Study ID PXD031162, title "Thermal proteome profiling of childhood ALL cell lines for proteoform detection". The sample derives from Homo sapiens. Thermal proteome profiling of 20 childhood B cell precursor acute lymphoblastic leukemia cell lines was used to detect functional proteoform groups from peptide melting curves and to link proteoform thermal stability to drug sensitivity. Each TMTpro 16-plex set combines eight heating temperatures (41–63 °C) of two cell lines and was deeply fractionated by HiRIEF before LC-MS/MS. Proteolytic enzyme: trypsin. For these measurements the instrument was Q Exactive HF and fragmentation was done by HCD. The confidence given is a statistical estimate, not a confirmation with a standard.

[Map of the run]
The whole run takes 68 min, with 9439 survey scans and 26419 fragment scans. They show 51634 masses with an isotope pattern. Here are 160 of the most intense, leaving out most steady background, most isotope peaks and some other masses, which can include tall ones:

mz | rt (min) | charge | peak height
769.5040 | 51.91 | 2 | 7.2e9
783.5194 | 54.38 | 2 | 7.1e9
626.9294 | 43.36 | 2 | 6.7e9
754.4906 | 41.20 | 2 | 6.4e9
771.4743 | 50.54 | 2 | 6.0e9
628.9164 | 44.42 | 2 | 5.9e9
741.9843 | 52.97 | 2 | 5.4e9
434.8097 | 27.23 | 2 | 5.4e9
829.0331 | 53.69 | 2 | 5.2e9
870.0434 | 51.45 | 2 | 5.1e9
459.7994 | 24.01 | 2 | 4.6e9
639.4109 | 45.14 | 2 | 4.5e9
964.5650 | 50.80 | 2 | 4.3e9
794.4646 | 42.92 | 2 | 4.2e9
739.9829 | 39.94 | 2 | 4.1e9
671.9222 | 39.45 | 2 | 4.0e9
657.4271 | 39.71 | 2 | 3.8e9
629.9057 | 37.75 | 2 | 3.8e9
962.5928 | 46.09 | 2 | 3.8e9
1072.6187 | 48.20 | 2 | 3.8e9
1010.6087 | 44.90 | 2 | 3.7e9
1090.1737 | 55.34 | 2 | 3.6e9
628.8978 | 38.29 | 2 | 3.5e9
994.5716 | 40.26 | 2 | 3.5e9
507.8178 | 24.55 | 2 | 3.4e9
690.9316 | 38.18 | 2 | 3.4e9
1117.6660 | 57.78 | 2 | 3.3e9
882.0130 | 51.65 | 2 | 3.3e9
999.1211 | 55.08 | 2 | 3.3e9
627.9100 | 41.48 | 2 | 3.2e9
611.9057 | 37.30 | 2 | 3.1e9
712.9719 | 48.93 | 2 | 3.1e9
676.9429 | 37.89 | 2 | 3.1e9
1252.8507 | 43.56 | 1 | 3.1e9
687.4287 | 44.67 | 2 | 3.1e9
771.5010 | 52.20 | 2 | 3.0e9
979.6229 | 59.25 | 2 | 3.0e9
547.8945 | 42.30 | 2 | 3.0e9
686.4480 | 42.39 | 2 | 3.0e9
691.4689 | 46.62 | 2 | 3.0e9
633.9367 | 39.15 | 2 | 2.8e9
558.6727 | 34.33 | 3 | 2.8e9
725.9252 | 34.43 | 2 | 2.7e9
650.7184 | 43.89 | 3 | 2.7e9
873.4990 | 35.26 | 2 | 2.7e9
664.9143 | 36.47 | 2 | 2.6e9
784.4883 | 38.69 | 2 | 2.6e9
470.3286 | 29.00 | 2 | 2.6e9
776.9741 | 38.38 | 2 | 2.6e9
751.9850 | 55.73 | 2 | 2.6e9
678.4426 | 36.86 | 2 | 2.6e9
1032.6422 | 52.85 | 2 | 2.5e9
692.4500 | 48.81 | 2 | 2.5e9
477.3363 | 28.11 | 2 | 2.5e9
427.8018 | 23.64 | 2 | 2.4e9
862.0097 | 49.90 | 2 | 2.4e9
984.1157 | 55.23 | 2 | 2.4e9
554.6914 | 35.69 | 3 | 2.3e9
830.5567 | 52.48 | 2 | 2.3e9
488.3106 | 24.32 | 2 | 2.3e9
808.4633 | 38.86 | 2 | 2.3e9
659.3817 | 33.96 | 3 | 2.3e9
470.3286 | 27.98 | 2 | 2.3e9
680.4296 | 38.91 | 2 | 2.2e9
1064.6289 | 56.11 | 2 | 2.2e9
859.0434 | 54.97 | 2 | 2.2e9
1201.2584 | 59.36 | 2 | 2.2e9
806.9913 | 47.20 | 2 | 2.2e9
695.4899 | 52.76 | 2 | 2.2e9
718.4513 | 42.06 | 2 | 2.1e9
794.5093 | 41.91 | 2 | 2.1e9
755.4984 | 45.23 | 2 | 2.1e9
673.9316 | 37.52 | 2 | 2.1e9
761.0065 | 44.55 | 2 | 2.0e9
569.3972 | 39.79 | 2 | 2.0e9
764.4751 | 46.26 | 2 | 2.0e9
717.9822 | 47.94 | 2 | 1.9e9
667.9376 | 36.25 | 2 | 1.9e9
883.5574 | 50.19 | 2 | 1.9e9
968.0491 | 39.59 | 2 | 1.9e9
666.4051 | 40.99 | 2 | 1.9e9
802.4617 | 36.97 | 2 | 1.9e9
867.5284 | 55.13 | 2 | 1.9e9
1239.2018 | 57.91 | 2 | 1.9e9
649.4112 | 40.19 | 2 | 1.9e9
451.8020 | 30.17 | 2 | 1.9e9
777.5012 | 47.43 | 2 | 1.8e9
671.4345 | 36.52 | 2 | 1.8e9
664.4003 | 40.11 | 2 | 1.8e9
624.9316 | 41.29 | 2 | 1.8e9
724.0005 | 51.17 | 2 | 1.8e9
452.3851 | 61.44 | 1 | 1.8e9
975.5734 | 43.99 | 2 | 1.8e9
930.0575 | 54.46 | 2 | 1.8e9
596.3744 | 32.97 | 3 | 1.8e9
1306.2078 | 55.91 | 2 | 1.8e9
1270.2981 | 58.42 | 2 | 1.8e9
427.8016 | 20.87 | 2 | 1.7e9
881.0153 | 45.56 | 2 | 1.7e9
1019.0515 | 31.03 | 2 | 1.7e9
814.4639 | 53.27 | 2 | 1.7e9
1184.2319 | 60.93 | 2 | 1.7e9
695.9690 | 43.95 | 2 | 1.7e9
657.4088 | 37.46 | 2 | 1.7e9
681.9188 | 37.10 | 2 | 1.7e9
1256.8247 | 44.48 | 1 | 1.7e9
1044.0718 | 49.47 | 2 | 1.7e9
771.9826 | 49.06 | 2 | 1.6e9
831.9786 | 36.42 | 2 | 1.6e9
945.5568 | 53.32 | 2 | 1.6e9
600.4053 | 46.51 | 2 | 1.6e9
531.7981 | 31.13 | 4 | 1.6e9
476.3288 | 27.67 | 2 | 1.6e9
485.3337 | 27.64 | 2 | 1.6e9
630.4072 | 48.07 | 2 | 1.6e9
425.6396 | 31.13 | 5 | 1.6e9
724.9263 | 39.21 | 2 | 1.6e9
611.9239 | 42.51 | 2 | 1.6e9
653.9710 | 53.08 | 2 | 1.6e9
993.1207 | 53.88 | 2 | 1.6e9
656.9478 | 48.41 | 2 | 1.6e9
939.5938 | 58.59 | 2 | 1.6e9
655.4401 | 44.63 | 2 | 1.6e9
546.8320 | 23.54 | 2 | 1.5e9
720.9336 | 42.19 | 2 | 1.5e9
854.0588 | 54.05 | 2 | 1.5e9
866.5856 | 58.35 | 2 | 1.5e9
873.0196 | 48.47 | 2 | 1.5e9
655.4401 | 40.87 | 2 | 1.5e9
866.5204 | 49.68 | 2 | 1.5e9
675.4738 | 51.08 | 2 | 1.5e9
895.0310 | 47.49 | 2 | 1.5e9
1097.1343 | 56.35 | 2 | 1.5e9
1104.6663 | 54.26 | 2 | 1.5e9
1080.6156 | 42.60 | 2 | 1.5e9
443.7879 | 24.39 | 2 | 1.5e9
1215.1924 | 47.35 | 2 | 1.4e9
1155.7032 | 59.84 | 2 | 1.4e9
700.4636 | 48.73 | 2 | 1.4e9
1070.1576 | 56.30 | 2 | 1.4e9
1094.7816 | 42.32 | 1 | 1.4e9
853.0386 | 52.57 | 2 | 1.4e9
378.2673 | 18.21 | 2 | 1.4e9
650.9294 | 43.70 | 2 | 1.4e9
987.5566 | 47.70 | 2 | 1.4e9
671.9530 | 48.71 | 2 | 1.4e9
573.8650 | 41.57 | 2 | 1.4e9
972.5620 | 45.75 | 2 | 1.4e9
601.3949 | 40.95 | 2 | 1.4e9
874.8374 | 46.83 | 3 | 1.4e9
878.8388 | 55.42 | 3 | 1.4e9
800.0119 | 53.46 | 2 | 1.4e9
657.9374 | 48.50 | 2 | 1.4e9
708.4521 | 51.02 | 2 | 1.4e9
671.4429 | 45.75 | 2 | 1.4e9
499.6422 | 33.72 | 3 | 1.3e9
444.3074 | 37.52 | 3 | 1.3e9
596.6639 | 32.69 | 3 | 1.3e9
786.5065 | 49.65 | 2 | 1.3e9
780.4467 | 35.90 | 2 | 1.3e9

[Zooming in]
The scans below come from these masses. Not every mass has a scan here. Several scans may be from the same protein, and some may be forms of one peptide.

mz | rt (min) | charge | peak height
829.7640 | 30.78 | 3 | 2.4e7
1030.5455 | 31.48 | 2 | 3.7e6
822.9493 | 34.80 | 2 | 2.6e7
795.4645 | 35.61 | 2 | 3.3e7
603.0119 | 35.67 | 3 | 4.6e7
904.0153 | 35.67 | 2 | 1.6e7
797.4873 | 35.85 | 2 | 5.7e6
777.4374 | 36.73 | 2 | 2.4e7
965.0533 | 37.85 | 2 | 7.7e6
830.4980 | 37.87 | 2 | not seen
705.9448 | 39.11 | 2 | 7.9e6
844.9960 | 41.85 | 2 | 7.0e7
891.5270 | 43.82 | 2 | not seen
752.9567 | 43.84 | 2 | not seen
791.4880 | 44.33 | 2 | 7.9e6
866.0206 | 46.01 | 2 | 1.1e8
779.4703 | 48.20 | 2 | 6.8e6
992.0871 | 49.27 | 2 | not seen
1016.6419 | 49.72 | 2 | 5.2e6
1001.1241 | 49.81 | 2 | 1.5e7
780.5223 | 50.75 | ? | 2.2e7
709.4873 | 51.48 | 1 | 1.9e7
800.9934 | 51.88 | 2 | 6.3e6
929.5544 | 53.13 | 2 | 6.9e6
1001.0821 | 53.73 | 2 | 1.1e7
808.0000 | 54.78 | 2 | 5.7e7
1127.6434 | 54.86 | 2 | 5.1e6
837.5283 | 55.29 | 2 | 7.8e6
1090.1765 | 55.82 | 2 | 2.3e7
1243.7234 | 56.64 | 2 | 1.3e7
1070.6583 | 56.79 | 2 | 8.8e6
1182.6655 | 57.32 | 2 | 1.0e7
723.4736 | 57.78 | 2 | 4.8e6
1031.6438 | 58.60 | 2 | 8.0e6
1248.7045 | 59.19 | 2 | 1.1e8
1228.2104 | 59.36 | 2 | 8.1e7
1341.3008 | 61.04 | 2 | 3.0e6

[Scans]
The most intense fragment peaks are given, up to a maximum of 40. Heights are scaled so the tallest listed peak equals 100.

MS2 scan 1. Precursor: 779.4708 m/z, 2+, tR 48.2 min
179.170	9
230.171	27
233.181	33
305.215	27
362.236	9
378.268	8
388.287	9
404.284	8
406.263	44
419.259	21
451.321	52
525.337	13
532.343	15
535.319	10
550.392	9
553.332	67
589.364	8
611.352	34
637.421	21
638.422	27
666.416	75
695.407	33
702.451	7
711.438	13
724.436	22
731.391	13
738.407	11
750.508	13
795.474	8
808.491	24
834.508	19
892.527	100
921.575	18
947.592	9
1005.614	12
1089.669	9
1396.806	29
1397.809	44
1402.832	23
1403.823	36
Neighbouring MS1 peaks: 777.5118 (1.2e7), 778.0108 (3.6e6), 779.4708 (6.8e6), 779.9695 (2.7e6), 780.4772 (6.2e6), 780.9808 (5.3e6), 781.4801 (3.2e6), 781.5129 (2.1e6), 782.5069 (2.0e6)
Peak assignments:
  451.321 y1
  611.352 y2
  724.436 y3
  795.474 y4
  892.527 y5
  1005.614 y6
  406.263 b1
  553.332 b2
  666.416 b3
  834.508 b5
  947.592 b6
  535.319 b2-H2O
  378.268 a1
  525.337 a2
  638.422 a3
  305.215 cleaved tag
First choice: [+304.2071]-TFLPALC[+57.0215]K[+304.2071] (99%)

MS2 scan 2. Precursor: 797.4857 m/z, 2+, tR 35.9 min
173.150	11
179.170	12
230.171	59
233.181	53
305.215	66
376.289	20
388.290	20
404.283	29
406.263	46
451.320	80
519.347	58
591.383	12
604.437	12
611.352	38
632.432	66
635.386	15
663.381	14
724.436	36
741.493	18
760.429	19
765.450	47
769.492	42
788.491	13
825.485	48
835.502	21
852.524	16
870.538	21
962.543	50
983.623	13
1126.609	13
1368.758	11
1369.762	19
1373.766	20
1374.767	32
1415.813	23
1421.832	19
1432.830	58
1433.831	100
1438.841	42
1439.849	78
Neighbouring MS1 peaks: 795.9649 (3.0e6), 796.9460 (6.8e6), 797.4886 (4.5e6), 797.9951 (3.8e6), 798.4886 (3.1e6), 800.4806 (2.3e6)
Peak assignments:
  451.320 y1
  611.352 y2
  724.436 y3
  825.485 y4
  962.543 y5
  406.263 b1
  519.347 b2
  632.432 b3
  769.492 b4
  870.538 b5
  983.623 b6
  852.524 b5-H2O
  604.437 a3
  741.493 a4
  305.215 cleaved tag
First choice: [+304.2071]-TLLHTLC[+57.0215]K[+304.2071] (99%)

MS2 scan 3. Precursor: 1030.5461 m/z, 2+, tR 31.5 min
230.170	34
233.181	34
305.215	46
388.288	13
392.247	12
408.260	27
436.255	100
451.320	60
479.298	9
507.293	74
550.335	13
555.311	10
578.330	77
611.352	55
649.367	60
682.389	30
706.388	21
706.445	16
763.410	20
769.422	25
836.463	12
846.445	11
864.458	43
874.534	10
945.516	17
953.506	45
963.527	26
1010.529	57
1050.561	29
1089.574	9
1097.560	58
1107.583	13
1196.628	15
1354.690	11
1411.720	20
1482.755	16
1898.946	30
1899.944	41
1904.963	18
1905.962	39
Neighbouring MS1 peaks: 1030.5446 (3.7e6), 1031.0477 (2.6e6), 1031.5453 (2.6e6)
Peak assignments:
  451.320 y1
  611.352 y2
  682.389 y3
  769.422 y4
  953.506 y6
  1010.529 y7
  1097.560 y8
  1196.628 y9
  1354.690 y11
  1411.720 y12
  1482.755 y13
  436.255 b1
  507.293 b2
  578.330 b3
  649.367 b4
  706.388 b5
  763.410 b6
  864.458 b7
  963.527 b8
  1050.561 b9
  1107.583 b10
  846.445 b7-H2O
  945.516 b8-H2O
  1089.574 b10-H2O
  408.260 a1
  479.298 a2
  550.335 a3
  836.463 a7
  305.215 cleaved tag
First choice: [+304.2071]-MAAAGGTVSGPSSAC[+57.0215]K[+304.2071] (99%)

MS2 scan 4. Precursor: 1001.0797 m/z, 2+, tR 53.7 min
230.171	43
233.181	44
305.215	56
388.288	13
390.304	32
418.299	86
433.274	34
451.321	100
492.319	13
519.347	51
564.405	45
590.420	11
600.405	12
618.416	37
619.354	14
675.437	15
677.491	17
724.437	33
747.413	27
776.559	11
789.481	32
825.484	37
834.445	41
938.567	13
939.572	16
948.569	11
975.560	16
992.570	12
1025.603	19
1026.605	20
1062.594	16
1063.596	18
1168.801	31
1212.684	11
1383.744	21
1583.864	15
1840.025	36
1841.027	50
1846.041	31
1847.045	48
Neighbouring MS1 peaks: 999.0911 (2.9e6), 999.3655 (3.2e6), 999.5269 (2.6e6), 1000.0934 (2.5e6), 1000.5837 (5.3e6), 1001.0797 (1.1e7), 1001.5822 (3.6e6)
Peak assignments:
  451.321 y1
  564.405 y2
  724.437 y3
  825.484 y4
  938.567 y5
  1025.603 y6
  418.299 b1
  519.347 b2
  618.416 b3
  675.437 b4
  789.481 b5
  975.560 b6
  1062.594 b7
  600.405 b3-H2O
  390.304 a1
  590.420 a3
  305.215 cleaved tag
  939.572 y5 iso1
  1026.605 y6 iso1
  1063.596 b7 iso1
First choice: [+304.2071]-LTVGNWSLTC[+57.0215]LK[+304.2071] isolated at M+1 (99%)

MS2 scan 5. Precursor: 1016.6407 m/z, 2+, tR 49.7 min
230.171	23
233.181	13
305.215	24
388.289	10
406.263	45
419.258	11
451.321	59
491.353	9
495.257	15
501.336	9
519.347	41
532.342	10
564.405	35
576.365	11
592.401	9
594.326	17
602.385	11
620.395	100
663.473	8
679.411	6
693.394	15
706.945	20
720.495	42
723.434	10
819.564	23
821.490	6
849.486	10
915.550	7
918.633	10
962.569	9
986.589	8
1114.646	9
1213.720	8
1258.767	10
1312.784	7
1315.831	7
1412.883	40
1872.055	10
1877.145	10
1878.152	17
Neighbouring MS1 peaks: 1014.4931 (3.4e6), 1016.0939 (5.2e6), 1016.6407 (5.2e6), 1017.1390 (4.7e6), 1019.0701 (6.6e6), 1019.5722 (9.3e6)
Peak assignments:
  451.321 y1
  564.405 y2
  663.473 y3
  720.495 y4
  819.564 y5
  918.633 y6
  1315.831 y10
  1412.883 y11
  706.945 y11²⁺
  406.263 b1
  519.347 b2
  620.395 b3
  915.550 b6
  986.589 b7
  1114.646 b8
  1213.720 b9
  1312.784 b10
  501.336 b2-H2O
  602.385 b3-H2O
  491.353 a2
  592.401 a3
  495.257 int PPTAQ
  594.326 int PPTAQV
  305.215 cleaved tag
First choice: [+304.2071]-TITPPTAQVVGVLK[+304.2071] (99%)

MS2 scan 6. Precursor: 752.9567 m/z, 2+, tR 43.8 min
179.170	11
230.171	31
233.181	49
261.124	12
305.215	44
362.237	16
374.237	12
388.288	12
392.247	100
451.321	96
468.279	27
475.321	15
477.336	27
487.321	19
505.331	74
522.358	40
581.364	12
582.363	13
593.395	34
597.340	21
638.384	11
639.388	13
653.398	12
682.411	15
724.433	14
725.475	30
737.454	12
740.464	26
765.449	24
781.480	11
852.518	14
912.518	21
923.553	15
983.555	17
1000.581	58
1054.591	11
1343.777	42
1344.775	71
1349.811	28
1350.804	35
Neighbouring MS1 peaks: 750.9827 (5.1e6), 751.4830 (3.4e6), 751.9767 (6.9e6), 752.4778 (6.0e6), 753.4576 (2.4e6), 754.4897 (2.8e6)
Peak assignments:
  451.321 y1
  522.358 y2
  593.395 y3
  740.464 y4
  1000.581 y6
  392.247 b1
  505.331 b2
  765.449 b4
  912.518 b5
  983.555 b6
  1054.591 b7
  487.321 b2-H2O
  477.336 a2
  737.454 a4
  261.124 int PY
  305.215 cleaved tag
First choice: [+304.2071]-SLPYFAAK[+304.2071] (99%)

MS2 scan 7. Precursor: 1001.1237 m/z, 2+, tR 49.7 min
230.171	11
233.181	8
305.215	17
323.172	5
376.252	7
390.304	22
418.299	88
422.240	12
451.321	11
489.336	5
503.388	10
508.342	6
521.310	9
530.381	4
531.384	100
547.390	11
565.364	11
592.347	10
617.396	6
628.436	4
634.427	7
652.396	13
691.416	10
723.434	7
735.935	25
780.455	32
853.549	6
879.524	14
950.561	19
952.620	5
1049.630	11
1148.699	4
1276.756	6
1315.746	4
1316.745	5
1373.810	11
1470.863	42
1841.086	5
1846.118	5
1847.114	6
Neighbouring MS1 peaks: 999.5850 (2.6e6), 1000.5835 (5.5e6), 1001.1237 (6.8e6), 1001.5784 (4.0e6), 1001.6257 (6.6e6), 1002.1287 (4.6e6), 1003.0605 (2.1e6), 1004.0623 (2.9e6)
Peak assignments:
  451.321 y1
  508.342 y2
  565.364 y3
  652.396 y4
  723.434 y5
  780.455 y6
  879.524 y7
  950.561 y8
  1049.630 y9
  1148.699 y10
  1276.756 y12
  1373.810 y13
  1470.863 y14
  735.935 y14²⁺
  418.299 b1
  531.384 b2
  628.436 b3
  853.549 b6
  952.620 b7
  390.304 a1
  503.388 a2
  323.172 int PPGA
  422.240 int PPGAV
  521.310 int PPGAVV
  305.215 cleaved tag
First choice: [+304.2071]-LLPPGAVVAVGASGGK[+304.2071] (99%)

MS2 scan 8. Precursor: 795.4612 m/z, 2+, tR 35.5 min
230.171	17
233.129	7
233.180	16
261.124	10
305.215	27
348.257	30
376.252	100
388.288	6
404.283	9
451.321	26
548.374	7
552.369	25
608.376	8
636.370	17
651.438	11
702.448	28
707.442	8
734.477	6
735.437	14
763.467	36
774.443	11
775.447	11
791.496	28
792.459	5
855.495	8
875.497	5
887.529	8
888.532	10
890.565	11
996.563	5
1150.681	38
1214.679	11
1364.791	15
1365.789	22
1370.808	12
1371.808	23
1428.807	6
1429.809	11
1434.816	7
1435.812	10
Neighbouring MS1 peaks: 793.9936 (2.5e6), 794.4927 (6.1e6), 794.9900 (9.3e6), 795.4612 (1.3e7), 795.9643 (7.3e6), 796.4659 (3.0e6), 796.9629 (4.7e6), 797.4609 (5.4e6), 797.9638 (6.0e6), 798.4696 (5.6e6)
Peak assignments:
  451.321 y1
  552.369 y2
  651.438 y3
  855.495 y5
  1214.679 y8
  376.252 b1
  636.370 b3
  735.437 b4
  792.459 b5
  734.477 y4-CH4SO
  791.496 y5-CH4SO
  890.565 y6-CH4SO
  1150.681 y8-CH4SO
  774.443 b5-H2O
  875.497 b6-CH4SO
  348.257 a1
  608.376 a3
  707.442 a4
  763.467 p-CH4SO²⁺
  233.129 int PY-CO
  261.124 int PY
  305.215 cleaved tag
  775.447 b5-H2O iso1
First choice: [+304.2071]-APYVGM[+15.9949]VTK[+304.2071] (90%)

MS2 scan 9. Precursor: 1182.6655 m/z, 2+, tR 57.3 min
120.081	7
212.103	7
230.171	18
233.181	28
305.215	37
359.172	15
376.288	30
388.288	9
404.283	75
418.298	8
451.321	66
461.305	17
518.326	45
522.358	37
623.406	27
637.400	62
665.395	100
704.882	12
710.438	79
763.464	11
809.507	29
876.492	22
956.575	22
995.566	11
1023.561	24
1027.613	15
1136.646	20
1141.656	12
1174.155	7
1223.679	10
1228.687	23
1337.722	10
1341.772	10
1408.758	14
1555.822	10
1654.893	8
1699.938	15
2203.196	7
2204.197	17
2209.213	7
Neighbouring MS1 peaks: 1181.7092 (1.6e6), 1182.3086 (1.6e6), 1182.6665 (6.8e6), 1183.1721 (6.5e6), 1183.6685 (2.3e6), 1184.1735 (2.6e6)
Peak assignments:
  451.321 y1
  522.358 y2
  623.406 y3
  710.438 y4
  809.507 y5
  956.575 y6
  1027.613 y7
  1141.656 y8
  1228.687 y9
  1341.772 y10
  1699.938 y13
  404.283 b1
  461.305 b2
  518.326 b3
  665.395 b4
  876.492 b6
  1023.561 b7
  1136.646 b8
  1223.679 b9
  1337.722 b10
  1408.758 b11
  1555.822 b12
  1654.893 b13
  376.288 a1
  637.400 a4
  995.566 a7
  1174.155 p-NH3²⁺
  212.103 int PN
  359.172 int FPN
  120.081 imm. F
  305.215 cleaved tag
First choice: [+304.2071]-VGGFPNFLSNAFVSTAK[+304.2071] (99%)

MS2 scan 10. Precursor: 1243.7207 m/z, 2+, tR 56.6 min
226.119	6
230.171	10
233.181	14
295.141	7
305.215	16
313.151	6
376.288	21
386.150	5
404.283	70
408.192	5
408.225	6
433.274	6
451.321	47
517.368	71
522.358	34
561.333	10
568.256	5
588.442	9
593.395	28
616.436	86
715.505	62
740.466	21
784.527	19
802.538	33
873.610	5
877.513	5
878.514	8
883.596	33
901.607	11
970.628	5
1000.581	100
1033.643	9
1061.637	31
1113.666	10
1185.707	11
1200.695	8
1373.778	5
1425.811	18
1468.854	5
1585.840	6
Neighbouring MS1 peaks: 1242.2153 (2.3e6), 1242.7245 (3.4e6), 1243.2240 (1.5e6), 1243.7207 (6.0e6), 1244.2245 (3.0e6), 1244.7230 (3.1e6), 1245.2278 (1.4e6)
Against scan 6, the neutral mass is about 981.53 Da heavier. Shared peaks include scan 6's y1, y2, y3, y4 and y6. Shifted by that mass: that scan's b1 to 1373.778 (b10 here).
Peak assignments:
  451.321 y1
  522.358 y2
  593.395 y3
  740.466 y4
  1000.581 y6
  1113.666 y7
  1200.695 y8
  1425.811 y10
  1585.840 y11
  404.283 b1
  517.368 b2
  616.436 b3
  715.505 b4
  802.538 b5
  901.607 b6
  1061.637 b7
  1373.778 b10
  784.527 b5-H2O
  883.596 b6-H2O
  1468.854 b11-H2O
  376.288 a1
  588.442 a3
  873.610 a6
  1033.643 a7
  226.119 int PQ
  295.141 int PQS-H2O
  313.151 int PQS
  386.150 int C[+57.0215]PQ
  408.192 int PYF
  305.215 cleaved tag
First choice: [+304.2071]-VLVVSVC[+57.0215]PQSLPYFAAK[+304.2071] (99%)

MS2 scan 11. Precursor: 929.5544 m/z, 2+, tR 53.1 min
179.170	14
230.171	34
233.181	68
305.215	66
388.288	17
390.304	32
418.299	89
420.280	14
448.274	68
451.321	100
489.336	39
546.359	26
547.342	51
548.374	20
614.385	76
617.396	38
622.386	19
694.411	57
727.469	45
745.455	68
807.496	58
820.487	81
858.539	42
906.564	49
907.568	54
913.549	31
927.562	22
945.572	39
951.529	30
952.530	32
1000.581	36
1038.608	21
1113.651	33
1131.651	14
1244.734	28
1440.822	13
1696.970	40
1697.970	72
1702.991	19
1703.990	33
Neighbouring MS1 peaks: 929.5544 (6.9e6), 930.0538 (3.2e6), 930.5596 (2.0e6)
Peak assignments:
  451.321 y1
  614.385 y2
  727.469 y3
  913.549 y4
  1000.581 y5
  1440.822 y10
  418.299 b1
  489.336 b2
  546.359 b3
  617.396 b4
  745.455 b5
  858.539 b6
  945.572 b7
  1131.651 b8
  1244.734 b9
  927.562 b7-H2O
  390.304 a1
  305.215 cleaved tag
First choice: [+304.2071]-LAGAQLSWLYK[+304.2071] (90%)

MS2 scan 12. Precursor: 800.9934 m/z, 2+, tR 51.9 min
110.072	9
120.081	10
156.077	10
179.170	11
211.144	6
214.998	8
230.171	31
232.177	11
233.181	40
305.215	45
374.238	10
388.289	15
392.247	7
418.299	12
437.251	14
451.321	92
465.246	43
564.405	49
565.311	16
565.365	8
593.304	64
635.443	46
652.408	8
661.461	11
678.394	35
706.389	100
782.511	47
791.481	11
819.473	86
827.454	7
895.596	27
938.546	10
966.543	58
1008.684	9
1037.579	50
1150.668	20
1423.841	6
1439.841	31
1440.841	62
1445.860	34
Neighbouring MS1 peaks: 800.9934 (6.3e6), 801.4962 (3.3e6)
Peak assignments:
  451.321 y1
  564.405 y2
  635.443 y3
  782.511 y4
  895.596 y5
  1008.684 y6
  465.246 b1
  593.304 b2
  706.389 b3
  819.473 b4
  966.543 b5
  1037.579 b6
  1150.668 b7
  437.251 a1
  565.311 a2
  678.394 a3
  791.481 a4
  938.546 a5
  120.081 imm. F
  305.215 cleaved tag
First choice: [+304.2071]-C[+57.0215]QLLFALK[+304.2071] (99%)

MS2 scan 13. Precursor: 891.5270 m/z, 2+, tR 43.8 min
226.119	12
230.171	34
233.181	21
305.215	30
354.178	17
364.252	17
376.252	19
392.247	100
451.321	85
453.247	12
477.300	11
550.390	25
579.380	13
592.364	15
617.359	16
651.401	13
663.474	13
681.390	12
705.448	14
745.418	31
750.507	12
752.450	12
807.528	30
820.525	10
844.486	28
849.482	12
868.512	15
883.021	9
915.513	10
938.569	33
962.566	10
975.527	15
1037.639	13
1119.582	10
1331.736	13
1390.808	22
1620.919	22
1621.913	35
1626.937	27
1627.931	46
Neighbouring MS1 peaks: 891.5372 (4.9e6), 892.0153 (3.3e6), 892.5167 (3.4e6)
Peak assignments:
  451.321 y1
  550.390 y2
  663.474 y3
  750.507 y4
  807.528 y5
  938.569 y6
  1037.639 y7
  1390.808 y10
  392.247 b1
  617.359 b3
  745.418 b4
  844.486 b5
  975.527 b6
  1119.582 b8
  1331.736 b10
  364.252 a1
  883.021 p-NH3²⁺
  226.119 int PQ
  354.178 int PQQ
  453.247 int PQQV
  305.215 cleaved tag
First choice: [+304.2071]-SPQQVMGSLVK[+304.2071] (99%)

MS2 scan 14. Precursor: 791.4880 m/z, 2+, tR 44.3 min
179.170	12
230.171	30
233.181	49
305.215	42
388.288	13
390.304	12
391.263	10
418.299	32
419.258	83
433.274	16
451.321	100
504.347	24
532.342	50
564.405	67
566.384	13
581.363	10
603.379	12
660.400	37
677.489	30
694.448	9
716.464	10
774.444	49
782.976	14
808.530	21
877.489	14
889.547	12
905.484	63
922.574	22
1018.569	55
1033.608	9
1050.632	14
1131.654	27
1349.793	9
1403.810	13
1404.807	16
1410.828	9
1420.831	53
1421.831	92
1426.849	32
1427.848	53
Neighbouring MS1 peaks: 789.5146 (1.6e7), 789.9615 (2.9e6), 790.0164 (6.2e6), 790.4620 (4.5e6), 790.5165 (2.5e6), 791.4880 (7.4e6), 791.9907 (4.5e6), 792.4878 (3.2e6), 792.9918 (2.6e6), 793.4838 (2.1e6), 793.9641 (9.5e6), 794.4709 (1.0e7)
Peak assignments:
  451.321 y1
  564.405 y2
  677.489 y3
  808.530 y4
  922.574 y5
  1050.632 y6
  419.258 b1
  532.342 b2
  660.400 b3
  774.444 b4
  905.484 b5
  1018.569 b6
  1131.654 b7
  1033.608 y6-NH3
  391.263 a1
  504.347 a2
  877.489 a5
  782.976 p-NH3²⁺
  305.215 cleaved tag
First choice: [+304.2071]-NIQNMILK[+304.2071] (99%)

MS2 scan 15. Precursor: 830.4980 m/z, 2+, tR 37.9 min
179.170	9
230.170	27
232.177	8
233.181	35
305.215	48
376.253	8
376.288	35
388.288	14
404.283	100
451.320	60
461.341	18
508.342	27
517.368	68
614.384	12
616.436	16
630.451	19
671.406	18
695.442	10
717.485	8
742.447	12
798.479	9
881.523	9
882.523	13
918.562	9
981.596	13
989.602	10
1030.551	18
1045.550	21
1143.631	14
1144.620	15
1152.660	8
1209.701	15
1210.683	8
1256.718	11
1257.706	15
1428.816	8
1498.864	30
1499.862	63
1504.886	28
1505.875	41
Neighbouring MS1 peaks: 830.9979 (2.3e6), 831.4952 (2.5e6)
Peak assignments:
  451.320 y1
  508.342 y2
  671.406 y3
  742.447 y4
  1030.551 y7
  1143.631 y8
  1256.718 y9
  404.283 b1
  517.368 b2
  630.451 b3
  717.485 b4
  918.562 b6
  989.602 b7
  1152.660 b8
  376.288 a1
  305.215 cleaved tag
First choice: [+304.2071]-VIISNSAYGK[+304.2071] (99%)

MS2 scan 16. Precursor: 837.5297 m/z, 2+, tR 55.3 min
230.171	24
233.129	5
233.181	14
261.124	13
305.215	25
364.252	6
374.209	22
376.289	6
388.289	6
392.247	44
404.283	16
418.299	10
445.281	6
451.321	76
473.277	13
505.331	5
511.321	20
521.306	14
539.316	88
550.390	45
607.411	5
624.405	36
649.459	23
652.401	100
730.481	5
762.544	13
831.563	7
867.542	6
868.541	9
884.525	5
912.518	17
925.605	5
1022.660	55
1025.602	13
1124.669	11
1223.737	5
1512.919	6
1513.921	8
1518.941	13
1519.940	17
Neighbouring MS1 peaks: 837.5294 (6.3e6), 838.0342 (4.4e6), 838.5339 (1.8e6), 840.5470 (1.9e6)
Peak assignments:
  451.321 y1
  550.390 y2
  649.459 y3
  762.544 y4
  925.605 y5
  1022.660 y6
  392.247 b1
  539.316 b2
  652.401 b3
  912.518 b5
  1025.602 b6
  1124.669 b7
  1223.737 b8
  521.306 b2-H2O
  364.252 a1
  511.321 a2
  624.405 a3
  884.525 a5
  233.129 int PY-CO
  261.124 int PY
  374.209 int IPY
  473.277 int PYLV
  305.215 cleaved tag
First choice: [+304.2071]-SFIPYLVVK[+304.2071] (99%)

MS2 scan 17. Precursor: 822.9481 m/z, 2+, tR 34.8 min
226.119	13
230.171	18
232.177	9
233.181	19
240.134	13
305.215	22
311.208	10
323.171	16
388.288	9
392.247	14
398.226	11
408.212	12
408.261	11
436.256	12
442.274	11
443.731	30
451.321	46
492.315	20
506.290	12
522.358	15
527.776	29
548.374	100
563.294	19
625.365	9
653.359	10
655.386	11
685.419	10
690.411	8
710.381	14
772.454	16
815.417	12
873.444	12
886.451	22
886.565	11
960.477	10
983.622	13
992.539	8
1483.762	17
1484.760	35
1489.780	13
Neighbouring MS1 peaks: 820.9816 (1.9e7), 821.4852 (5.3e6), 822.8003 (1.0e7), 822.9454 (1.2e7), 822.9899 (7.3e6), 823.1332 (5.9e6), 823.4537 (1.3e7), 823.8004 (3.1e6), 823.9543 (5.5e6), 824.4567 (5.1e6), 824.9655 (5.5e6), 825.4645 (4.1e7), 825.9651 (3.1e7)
Peak assignments:
  451.321 y1
  522.358 y2
  685.419 y3
  772.454 y4
  992.539 y6
  392.247 b1
  506.290 b2
  653.359 b3
  710.381 b4
  873.444 b5
  960.477 b6
  625.365 a3
  305.215 cleaved tag
First choice: [+304.2071]-SNFGYSYAK[+304.2071] (99%)

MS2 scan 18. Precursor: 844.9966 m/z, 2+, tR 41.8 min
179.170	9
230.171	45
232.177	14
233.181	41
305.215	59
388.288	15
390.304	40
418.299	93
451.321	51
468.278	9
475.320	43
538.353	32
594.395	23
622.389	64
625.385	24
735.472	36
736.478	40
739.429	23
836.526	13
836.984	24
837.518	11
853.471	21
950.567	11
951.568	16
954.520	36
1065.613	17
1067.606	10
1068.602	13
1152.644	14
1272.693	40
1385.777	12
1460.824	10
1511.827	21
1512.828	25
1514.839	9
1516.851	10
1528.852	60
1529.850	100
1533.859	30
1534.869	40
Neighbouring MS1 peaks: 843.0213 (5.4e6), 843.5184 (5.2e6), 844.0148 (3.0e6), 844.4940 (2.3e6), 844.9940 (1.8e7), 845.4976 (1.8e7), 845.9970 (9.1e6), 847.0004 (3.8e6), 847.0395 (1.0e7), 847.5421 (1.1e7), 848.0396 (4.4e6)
Peak assignments:
  451.321 y1
  538.353 y2
  625.385 y3
  739.429 y4
  853.471 y5
  954.520 y6
  1067.606 y7
  418.299 b1
  475.320 b2
  622.389 b3
  735.472 b4
  836.526 b5
  950.567 b6
  390.304 a1
  594.395 a3
  305.215 cleaved tag
  1068.602 y7 iso1
First choice: [+304.2071]-LGFITNNSSK[+304.2071] (99%)

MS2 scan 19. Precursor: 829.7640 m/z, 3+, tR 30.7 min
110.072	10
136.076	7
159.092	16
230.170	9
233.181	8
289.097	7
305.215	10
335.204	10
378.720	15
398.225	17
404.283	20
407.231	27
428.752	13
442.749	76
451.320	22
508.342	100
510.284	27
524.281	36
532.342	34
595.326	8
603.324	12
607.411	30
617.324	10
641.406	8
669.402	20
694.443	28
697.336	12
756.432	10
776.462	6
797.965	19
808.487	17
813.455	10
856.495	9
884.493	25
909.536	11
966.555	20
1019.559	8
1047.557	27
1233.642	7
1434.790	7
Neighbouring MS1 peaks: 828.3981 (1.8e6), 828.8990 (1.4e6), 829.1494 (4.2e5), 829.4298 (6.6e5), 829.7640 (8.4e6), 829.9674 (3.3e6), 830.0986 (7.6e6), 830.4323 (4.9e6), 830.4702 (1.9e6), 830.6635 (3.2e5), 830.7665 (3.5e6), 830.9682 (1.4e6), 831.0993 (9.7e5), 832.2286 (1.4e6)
Peak assignments:
  451.320 y1
  508.342 y2
  607.411 y3
  694.443 y4
  808.487 y5
  909.536 y6
  966.555 y7
  404.283 b1
  532.342 b2
  669.402 b3
  335.204 b3²⁺
  756.432 b4
  378.720 b4²⁺
  813.455 b5
  407.231 b5²⁺
  884.493 b6
  442.749 b6²⁺
  1047.557 b7
  524.281 b7²⁺
  1233.642 b8
  617.324 b8²⁺
  697.336 b9²⁺
  398.225 b5-H2O²⁺
  641.406 a3
  856.495 a6
  1019.559 a7
  289.097 int C[+57.0215]Q
  110.072 imm. H
  136.076 imm. Y
  159.092 imm. W
  305.215 cleaved tag
First choice: [+304.2071]-VQHSGAYWC[+57.0215]QGTNSVGK[+304.2071] (99%)

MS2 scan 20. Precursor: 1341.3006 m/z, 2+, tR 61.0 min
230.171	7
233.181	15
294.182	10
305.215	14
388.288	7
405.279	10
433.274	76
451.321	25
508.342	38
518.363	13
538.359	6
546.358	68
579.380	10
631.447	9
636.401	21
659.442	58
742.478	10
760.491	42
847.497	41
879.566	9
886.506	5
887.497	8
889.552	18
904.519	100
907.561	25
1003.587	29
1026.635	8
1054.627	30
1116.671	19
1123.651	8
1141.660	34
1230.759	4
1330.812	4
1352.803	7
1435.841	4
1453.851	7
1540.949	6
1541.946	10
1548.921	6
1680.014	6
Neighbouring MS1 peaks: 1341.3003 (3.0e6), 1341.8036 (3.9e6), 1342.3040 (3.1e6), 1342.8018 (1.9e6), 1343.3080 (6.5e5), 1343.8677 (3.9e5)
Peak assignments:
  451.321 y1
  508.342 y2
  579.380 y3
  636.401 y4
  847.497 y6
  904.519 y7
  1003.587 y8
  1116.671 y9
  1330.812 y11
  1540.949 y13
  433.274 b1
  546.358 b2
  659.442 b3
  760.491 b4
  907.561 b5
  1054.627 b6
  1141.660 b7
  887.497 y7-NH3
  742.478 b4-H2O
  889.552 b5-H2O
  1123.651 b7-H2O
  405.279 a1
  518.363 a2
  631.447 a3
  879.566 a5
  1026.635 a6
  538.359 int PLTIL
  305.215 cleaved tag
  1541.946 y13 iso1
First choice: [+304.2071]-QIITFFSPLTILVGPNGAGK[+304.2071] (99%)

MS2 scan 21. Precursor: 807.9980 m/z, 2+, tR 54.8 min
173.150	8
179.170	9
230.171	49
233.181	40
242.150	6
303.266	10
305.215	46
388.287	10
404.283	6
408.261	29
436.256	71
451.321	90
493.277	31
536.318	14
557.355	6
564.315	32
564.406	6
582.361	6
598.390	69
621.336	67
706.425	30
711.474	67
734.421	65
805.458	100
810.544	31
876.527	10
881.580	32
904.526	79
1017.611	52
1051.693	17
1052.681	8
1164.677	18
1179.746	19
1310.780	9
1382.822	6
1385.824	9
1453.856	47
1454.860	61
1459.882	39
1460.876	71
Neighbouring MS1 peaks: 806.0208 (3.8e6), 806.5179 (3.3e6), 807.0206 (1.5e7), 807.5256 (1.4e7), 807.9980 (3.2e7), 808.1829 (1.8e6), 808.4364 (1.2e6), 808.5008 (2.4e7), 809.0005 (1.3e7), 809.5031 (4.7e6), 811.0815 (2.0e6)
Peak assignments:
  451.321 y1
  598.390 y2
  711.474 y3
  810.544 y4
  881.580 y5
  1051.693 y7
  1179.746 y9
  436.256 b1
  493.277 b2
  564.315 b3
  621.336 b4
  734.421 b5
  805.458 b6
  904.526 b7
  1017.611 b8
  1164.677 b9
  408.261 a1
  536.318 a3
  706.425 a5
  876.527 a7
  242.150 int AGI
  305.215 cleaved tag
First choice: [+304.2071]-MGAGIAVLFK[+304.2071] (99%)

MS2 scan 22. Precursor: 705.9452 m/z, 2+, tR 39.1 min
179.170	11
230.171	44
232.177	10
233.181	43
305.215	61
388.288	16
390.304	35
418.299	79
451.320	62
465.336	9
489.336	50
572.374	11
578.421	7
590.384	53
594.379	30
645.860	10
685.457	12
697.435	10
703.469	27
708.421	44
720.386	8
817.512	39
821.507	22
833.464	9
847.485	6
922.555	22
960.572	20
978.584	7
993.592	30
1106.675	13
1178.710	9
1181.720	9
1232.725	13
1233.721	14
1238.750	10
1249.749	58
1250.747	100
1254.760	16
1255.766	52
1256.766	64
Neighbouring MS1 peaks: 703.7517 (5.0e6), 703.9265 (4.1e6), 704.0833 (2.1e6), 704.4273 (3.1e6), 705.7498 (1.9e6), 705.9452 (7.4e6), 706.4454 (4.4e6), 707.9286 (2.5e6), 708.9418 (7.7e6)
Peak assignments:
  451.320 y1
  594.379 y2
  708.421 y3
  821.507 y4
  922.555 y5
  993.592 y6
  418.299 b1
  489.336 b2
  590.384 b3
  703.469 b4
  817.512 b5
  960.572 b6
  572.374 b3-H2O
  685.457 b4-H2O
  390.304 a1
  697.435 p-NH3²⁺
  305.215 cleaved tag
First choice: [+304.2071]-LATLNE[+14.0157]K[+304.2071] (90%)

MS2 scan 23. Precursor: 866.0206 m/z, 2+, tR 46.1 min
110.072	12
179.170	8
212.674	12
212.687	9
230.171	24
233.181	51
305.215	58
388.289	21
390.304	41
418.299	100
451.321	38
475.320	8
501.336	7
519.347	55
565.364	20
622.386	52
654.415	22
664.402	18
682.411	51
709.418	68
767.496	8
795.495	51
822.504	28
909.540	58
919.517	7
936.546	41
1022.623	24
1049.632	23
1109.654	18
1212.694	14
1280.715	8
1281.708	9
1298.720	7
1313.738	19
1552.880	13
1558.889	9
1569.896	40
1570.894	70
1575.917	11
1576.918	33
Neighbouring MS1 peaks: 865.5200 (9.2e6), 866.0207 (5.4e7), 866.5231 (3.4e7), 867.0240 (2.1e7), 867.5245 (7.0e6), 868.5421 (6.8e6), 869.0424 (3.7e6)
Peak assignments:
  451.321 y1
  565.364 y2
  622.386 y3
  709.418 y4
  822.504 y5
  936.546 y6
  1049.632 y7
  1212.694 y8
  1313.738 y9
  418.299 b1
  519.347 b2
  682.411 b3
  795.495 b4
  909.540 b5
  1022.623 b6
  1109.654 b7
  1280.715 b9
  919.517 y6-NH3
  501.336 b2-H2O
  664.402 b3-H2O
  390.304 a1
  654.415 a3
  767.496 a4
  305.215 cleaved tag
  1281.708 b9 iso1
First choice: [+304.2071]-LTYLNLSGNK[+304.2071] (99%)

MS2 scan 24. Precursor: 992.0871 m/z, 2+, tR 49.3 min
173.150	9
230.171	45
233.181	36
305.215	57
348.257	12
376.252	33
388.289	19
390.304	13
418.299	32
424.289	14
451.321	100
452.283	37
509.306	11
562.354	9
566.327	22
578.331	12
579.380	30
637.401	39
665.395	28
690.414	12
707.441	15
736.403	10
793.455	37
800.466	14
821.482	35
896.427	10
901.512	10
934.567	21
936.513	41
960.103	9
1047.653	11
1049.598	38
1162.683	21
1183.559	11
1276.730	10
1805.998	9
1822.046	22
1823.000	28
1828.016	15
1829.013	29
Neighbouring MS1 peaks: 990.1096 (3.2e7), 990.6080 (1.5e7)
Peak assignments:
  451.321 y1
  579.380 y2
  707.441 y3
  821.482 y4
  934.567 y5
  1047.653 y6
  452.283 b1
  509.306 b2
  566.327 b3
  665.395 b4
  793.455 b5
  936.513 b6
  1049.598 b7
  1162.683 b8
  1276.730 b9
  562.354 y2-NH3
  690.414 y3-NH3
  424.289 a1
  637.401 a4
  305.215 cleaved tag
First choice: [+304.2071]-FGGVQE[+14.0157]LLNQQK[+304.2071] (90%)

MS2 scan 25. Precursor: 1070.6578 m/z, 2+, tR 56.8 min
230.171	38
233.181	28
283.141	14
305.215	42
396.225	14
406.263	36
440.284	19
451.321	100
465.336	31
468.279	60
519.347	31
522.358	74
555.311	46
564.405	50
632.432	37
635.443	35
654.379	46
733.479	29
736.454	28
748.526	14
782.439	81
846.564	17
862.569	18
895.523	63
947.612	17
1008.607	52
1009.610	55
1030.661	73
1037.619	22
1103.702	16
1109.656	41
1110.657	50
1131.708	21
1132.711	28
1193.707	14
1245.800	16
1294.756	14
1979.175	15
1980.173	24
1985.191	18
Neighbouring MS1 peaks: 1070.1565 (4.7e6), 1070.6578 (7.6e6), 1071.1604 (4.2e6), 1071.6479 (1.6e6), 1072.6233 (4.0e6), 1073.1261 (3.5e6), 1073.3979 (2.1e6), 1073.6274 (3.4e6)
Peak assignments: no assignments
First choice: no confident match

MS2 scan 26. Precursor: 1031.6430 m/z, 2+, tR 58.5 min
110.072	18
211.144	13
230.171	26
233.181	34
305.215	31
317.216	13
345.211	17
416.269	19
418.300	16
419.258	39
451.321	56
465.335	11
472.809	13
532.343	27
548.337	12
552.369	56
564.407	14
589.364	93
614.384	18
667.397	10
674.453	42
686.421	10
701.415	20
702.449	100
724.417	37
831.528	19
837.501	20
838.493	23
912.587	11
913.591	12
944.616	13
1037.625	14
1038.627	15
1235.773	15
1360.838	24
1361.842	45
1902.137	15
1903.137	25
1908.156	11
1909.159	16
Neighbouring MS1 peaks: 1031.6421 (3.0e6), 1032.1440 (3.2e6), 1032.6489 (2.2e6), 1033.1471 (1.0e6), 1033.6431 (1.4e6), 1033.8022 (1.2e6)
Peak assignments: no assignments
First choice: no peptide assigned

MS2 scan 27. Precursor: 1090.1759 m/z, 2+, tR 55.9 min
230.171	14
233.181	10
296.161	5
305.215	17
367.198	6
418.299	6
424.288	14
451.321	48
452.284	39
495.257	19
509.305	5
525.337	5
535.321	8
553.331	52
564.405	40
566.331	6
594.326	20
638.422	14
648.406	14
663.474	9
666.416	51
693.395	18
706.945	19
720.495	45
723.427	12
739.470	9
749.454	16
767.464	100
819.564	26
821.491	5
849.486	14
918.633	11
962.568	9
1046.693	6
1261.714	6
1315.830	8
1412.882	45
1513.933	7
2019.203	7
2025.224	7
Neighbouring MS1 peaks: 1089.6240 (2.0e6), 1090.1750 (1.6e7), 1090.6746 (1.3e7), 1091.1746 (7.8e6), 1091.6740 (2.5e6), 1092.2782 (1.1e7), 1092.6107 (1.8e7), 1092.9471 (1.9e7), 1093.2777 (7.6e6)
Relative to scan 5, the neutral mass is about 147.07 Da heavier. Recurring here: that scan's y2, y3, y4, y5, y6, y10, y11 and y11²⁺. Moved by the same mass: that scan's b1 to 553.331 (b2 here), b2 to 666.416 (b3 here), b3 to 767.464 (b4 here), b8 to 1261.714 (b9 here).
Peak assignments:
  451.321 y1
  564.405 y2
  663.474 y3
  720.495 y4
  819.564 y5
  918.633 y6
  1046.693 y7
  1315.830 y10
  1412.882 y11
  706.945 y11²⁺
  1513.933 y12
  452.284 b1
  553.331 b2
  666.416 b3
  767.464 b4
  1261.714 b9
  535.321 b2-H2O
  648.406 b3-H2O
  749.454 b4-H2O
  424.288 a1
  525.337 a2
  638.422 a3
  739.470 a4
  296.161 int TPP
  367.198 int PPTA
  495.257 int PPTAQ
  594.326 int PPTAQV
  305.215 cleaved tag
First choice: [+304.2071]-FTITPPTAQVVGVLK[+304.2071] (99%)

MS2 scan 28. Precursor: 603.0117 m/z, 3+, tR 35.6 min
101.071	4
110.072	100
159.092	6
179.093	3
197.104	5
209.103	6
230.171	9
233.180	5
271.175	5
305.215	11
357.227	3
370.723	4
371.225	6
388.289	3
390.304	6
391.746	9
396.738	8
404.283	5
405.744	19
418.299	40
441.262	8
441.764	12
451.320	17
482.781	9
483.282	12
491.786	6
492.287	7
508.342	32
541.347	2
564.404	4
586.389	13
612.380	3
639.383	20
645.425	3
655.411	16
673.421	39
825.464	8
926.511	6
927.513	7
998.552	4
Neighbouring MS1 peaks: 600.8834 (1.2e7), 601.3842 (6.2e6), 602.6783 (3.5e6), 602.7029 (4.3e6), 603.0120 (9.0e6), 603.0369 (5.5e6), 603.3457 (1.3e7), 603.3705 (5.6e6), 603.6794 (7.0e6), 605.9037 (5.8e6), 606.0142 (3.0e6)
Peak assignments:
  451.320 y1
  508.342 y2
  639.383 y3
  825.464 y4
  926.511 y5
  418.299 b1
  586.389 b3
  673.421 b4
  405.744 b5²⁺
  441.262 b6²⁺
  491.786 b7²⁺
  655.411 b4-H2O
  396.738 b5-H2O²⁺
  482.781 b7-H2O²⁺
  390.304 a1
  645.425 a4
  209.103 int HA
  110.072 imm. H
  159.092 imm. W
  305.215 cleaved tag
First choice: [+304.2071]-LPASHATWMGK[+304.2071] (99%)

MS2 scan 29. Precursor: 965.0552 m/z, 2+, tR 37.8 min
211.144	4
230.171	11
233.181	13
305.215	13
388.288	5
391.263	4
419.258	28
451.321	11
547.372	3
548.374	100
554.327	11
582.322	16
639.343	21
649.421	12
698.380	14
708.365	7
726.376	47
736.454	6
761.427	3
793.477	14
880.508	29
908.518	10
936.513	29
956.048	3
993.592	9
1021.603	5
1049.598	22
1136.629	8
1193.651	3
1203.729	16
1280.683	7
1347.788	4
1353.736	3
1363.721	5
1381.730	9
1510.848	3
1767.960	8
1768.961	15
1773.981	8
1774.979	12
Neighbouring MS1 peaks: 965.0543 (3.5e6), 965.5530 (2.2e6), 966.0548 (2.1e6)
Peak assignments:
  451.321 y1
  548.374 y2
  649.421 y3
  736.454 y4
  793.477 y5
  880.508 y6
  993.592 y7
  1203.729 y9
  1347.788 y11
  1510.848 y12
  419.258 b1
  582.322 b2
  639.343 b3
  726.376 b4
  936.513 b6
  1049.598 b7
  1136.629 b8
  1193.651 b9
  1280.683 b10
  1381.730 b11
  708.365 b4-H2O
  1363.721 b11-H2O
  391.263 a1
  554.327 a2
  698.380 a4
  908.518 a6
  1021.603 a7
  1353.736 a11
  956.048 p-H2O²⁺
  211.144 int PL
  305.215 cleaved tag
First choice: [+304.2071]-NYGSPLISGSTPK[+304.2071] (99%)

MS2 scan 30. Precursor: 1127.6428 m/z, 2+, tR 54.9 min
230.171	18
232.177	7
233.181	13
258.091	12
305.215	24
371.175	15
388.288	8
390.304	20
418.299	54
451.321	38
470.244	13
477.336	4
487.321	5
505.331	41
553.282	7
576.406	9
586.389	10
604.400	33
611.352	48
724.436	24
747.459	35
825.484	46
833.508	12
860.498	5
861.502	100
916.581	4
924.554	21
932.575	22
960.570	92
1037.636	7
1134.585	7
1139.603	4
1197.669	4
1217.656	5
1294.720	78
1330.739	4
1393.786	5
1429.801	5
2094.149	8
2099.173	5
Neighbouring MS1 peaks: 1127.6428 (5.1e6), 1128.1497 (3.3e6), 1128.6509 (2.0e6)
Peak assignments: no assignments
First choice: unidentified

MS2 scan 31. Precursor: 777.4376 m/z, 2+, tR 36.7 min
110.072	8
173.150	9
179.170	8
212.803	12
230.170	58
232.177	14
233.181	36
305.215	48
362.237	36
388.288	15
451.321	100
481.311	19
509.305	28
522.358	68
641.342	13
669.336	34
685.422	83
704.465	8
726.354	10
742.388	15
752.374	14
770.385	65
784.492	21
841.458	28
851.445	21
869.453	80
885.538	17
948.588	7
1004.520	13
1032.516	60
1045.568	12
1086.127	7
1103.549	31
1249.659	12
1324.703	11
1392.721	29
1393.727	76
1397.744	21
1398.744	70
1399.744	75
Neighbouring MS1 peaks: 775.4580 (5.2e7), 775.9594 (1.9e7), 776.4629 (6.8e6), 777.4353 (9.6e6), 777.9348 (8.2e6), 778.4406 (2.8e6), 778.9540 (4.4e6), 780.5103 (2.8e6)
Peak assignments:
  451.321 y1
  522.358 y2
  685.422 y3
  784.492 y4
  885.538 y5
  1045.568 y6
  362.237 b1
  509.305 b2
  669.336 b3
  770.385 b4
  869.453 b5
  1032.516 b6
  1103.549 b7
  752.374 b4-H2O
  851.445 b5-H2O
  481.311 a2
  641.342 a3
  742.388 a4
  841.458 a5
  1004.520 a6
  305.215 cleaved tag
First choice: [+304.2071]-GFC[+57.0215]TVYAK[+304.2071] (99%)

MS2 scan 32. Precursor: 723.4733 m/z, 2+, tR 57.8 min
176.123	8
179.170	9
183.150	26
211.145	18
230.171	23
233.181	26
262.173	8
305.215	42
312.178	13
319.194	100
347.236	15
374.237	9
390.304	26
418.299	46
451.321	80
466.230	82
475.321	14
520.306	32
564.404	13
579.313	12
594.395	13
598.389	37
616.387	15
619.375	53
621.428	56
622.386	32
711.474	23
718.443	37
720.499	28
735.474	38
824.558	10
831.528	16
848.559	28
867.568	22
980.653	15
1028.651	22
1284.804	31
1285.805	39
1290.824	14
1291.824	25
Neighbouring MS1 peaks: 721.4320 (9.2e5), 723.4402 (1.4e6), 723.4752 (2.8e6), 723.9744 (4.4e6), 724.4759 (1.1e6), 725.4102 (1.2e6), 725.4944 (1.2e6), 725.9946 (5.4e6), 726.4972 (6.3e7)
Peak assignments:
  451.321 y1
  598.389 y2
  711.474 y3
  824.558 y4
  1028.651 y6
  418.299 b1
  475.321 b2
  622.386 b3
  735.474 b4
  848.559 b5
  390.304 a1
  594.395 a3
  305.215 cleaved tag
First choice: [+304.2071]-IGFLLFK[+304.2071] (99%)

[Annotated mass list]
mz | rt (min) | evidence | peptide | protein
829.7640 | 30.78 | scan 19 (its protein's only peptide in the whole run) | [+304.2071]-VQHSGAYWC[+57.0215]QGTNSVGK[+304.2071] | CD22 (rests on one peptide)
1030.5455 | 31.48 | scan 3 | [+304.2071]-MAAAGGTVSGPSSAC[+57.0215]K[+304.2071] | HECTD1
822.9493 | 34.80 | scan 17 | [+304.2071]-SNFGYSYAK[+304.2071] | GFUS
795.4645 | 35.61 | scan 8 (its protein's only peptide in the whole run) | [+304.2071]-APYVGM[+15.9949]VTK[+304.2071] | CNOT2 (rests on one peptide)
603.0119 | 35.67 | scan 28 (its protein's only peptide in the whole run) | [+304.2071]-LPASHATWMGK[+304.2071] | PEPD (rests on one peptide)
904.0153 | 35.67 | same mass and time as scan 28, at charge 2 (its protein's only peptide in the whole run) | [+304.2071]-LPASHATWMGK[+304.2071] | PEPD (rests on one peptide)
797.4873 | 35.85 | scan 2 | [+304.2071]-TLLHTLC[+57.0215]K[+304.2071] | CKAP5
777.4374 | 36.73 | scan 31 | [+304.2071]-GFC[+57.0215]TVYAK[+304.2071] | CAPZA1
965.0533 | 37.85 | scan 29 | [+304.2071]-NYGSPLISGSTPK[+304.2071] | MED1
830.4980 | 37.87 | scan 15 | [+304.2071]-VIISNSAYGK[+304.2071] | GTPBP6
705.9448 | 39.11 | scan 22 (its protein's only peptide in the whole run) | [+304.2071]-LATLNE[+14.0157]K[+304.2071] | BRK1 (rests on one peptide)
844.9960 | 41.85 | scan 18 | [+304.2071]-LGFITNNSSK[+304.2071] | PGP
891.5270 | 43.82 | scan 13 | [+304.2071]-SPQQVMGSLVK[+304.2071] | NARF (or a close relative)
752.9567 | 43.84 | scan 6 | [+304.2071]-SLPYFAAK[+304.2071] | NARF
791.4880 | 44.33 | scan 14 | [+304.2071]-NIQNMILK[+304.2071] | NARF
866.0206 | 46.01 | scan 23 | [+304.2071]-LTYLNLSGNK[+304.2071] | ANP32E
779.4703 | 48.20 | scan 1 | [+304.2071]-TFLPALC[+57.0215]K[+304.2071] | HECTD1
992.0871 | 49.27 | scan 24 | [+304.2071]-FGGVQE[+14.0157]LLNQQK[+304.2071] | OARD1
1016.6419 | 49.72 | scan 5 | [+304.2071]-TITPPTAQVVGVLK[+304.2071] | CAPZA1
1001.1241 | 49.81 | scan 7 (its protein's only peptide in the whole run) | [+304.2071]-LLPPGAVVAVGASGGK[+304.2071] | CTU1 (rests on one peptide)
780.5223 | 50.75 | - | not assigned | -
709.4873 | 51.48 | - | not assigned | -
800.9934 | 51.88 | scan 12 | [+304.2071]-C[+57.0215]QLLFALK[+304.2071] | NUDT16L1
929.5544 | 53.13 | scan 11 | [+304.2071]-LAGAQLSWLYK[+304.2071] | GTPBP6
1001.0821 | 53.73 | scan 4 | [+304.2071]-LTVGNWSLTC[+57.0215]LK[+304.2071] isolated at M+1 | HECTD1
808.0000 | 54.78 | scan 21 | [+304.2071]-MGAGIAVLFK[+304.2071] | OARD1
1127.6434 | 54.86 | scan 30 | not assigned | -
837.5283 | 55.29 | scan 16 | [+304.2071]-SFIPYLVVK[+304.2071] | CKAP5
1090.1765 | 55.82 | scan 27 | [+304.2071]-FTITPPTAQVVGVLK[+304.2071] | CAPZA1
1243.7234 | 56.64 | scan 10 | [+304.2071]-VLVVSVC[+57.0215]PQSLPYFAAK[+304.2071] | NARF
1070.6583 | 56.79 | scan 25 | not assigned | -
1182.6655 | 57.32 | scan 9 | [+304.2071]-VGGFPNFLSNAFVSTAK[+304.2071] | NUDT16L1
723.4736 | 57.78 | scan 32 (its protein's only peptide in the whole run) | [+304.2071]-IGFLLFK[+304.2071] | GRK3 (or a close relative) (rests on one peptide)
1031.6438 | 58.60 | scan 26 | not assigned | -
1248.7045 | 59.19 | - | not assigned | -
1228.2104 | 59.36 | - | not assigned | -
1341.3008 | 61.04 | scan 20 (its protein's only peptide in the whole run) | [+304.2071]-QIITFFSPLTILVGPNGAGK[+304.2071] | RAD50 (rests on one peptide)

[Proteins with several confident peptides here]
- Scans 1, 3 and 4: 3 peptides of E3 ubiquitin-protein ligase HECTD1 (HECTD1, Q9ULT8). These scans cover residues 52-59, 240-255 and 753-764 of its 2610 residues.
- Scans 2 and 16: 2 peptides of Cytoskeleton-associated protein 5 (CKAP5, Q14008). These scans cover residues 1289-1297 and 1762-1769 of its 2032 residues.
- Scans 5, 27 and 31: 3 peptides of F-actin-capping protein subunit alpha-1 (CAPZA1, P52907). These scans cover residues 139-146 and 179-193 of its 286 residues.
- Scans 6, 10, 13 and 14: 4 peptides of Nuclear prelamin A recognition factor (NARF, Q9UHQ1). These scans cover residues 93-109, 196-206 and 351-358 of its 456 residues. 1 of the peptides could also come from a close relative.
- Scans 9 and 12: 2 peptides of Tudor-interacting repair regulator protein (NUDT16L1, Q9BRJ7). These scans cover residues 154-178 of its 211 residues.
- Scans 11 and 15: 2 peptides of Putative GTP-binding protein 6 (GTPBP6, O43824). These scans cover residues 470-480 and 500-509 of its 516 residues.
- Scans 21 and 24: 2 peptides of ADP-ribose glycohydrolase OARD1 (OARD1, Q9Y530). These scans cover residues 40-49 and 52-63 of its 152 residues.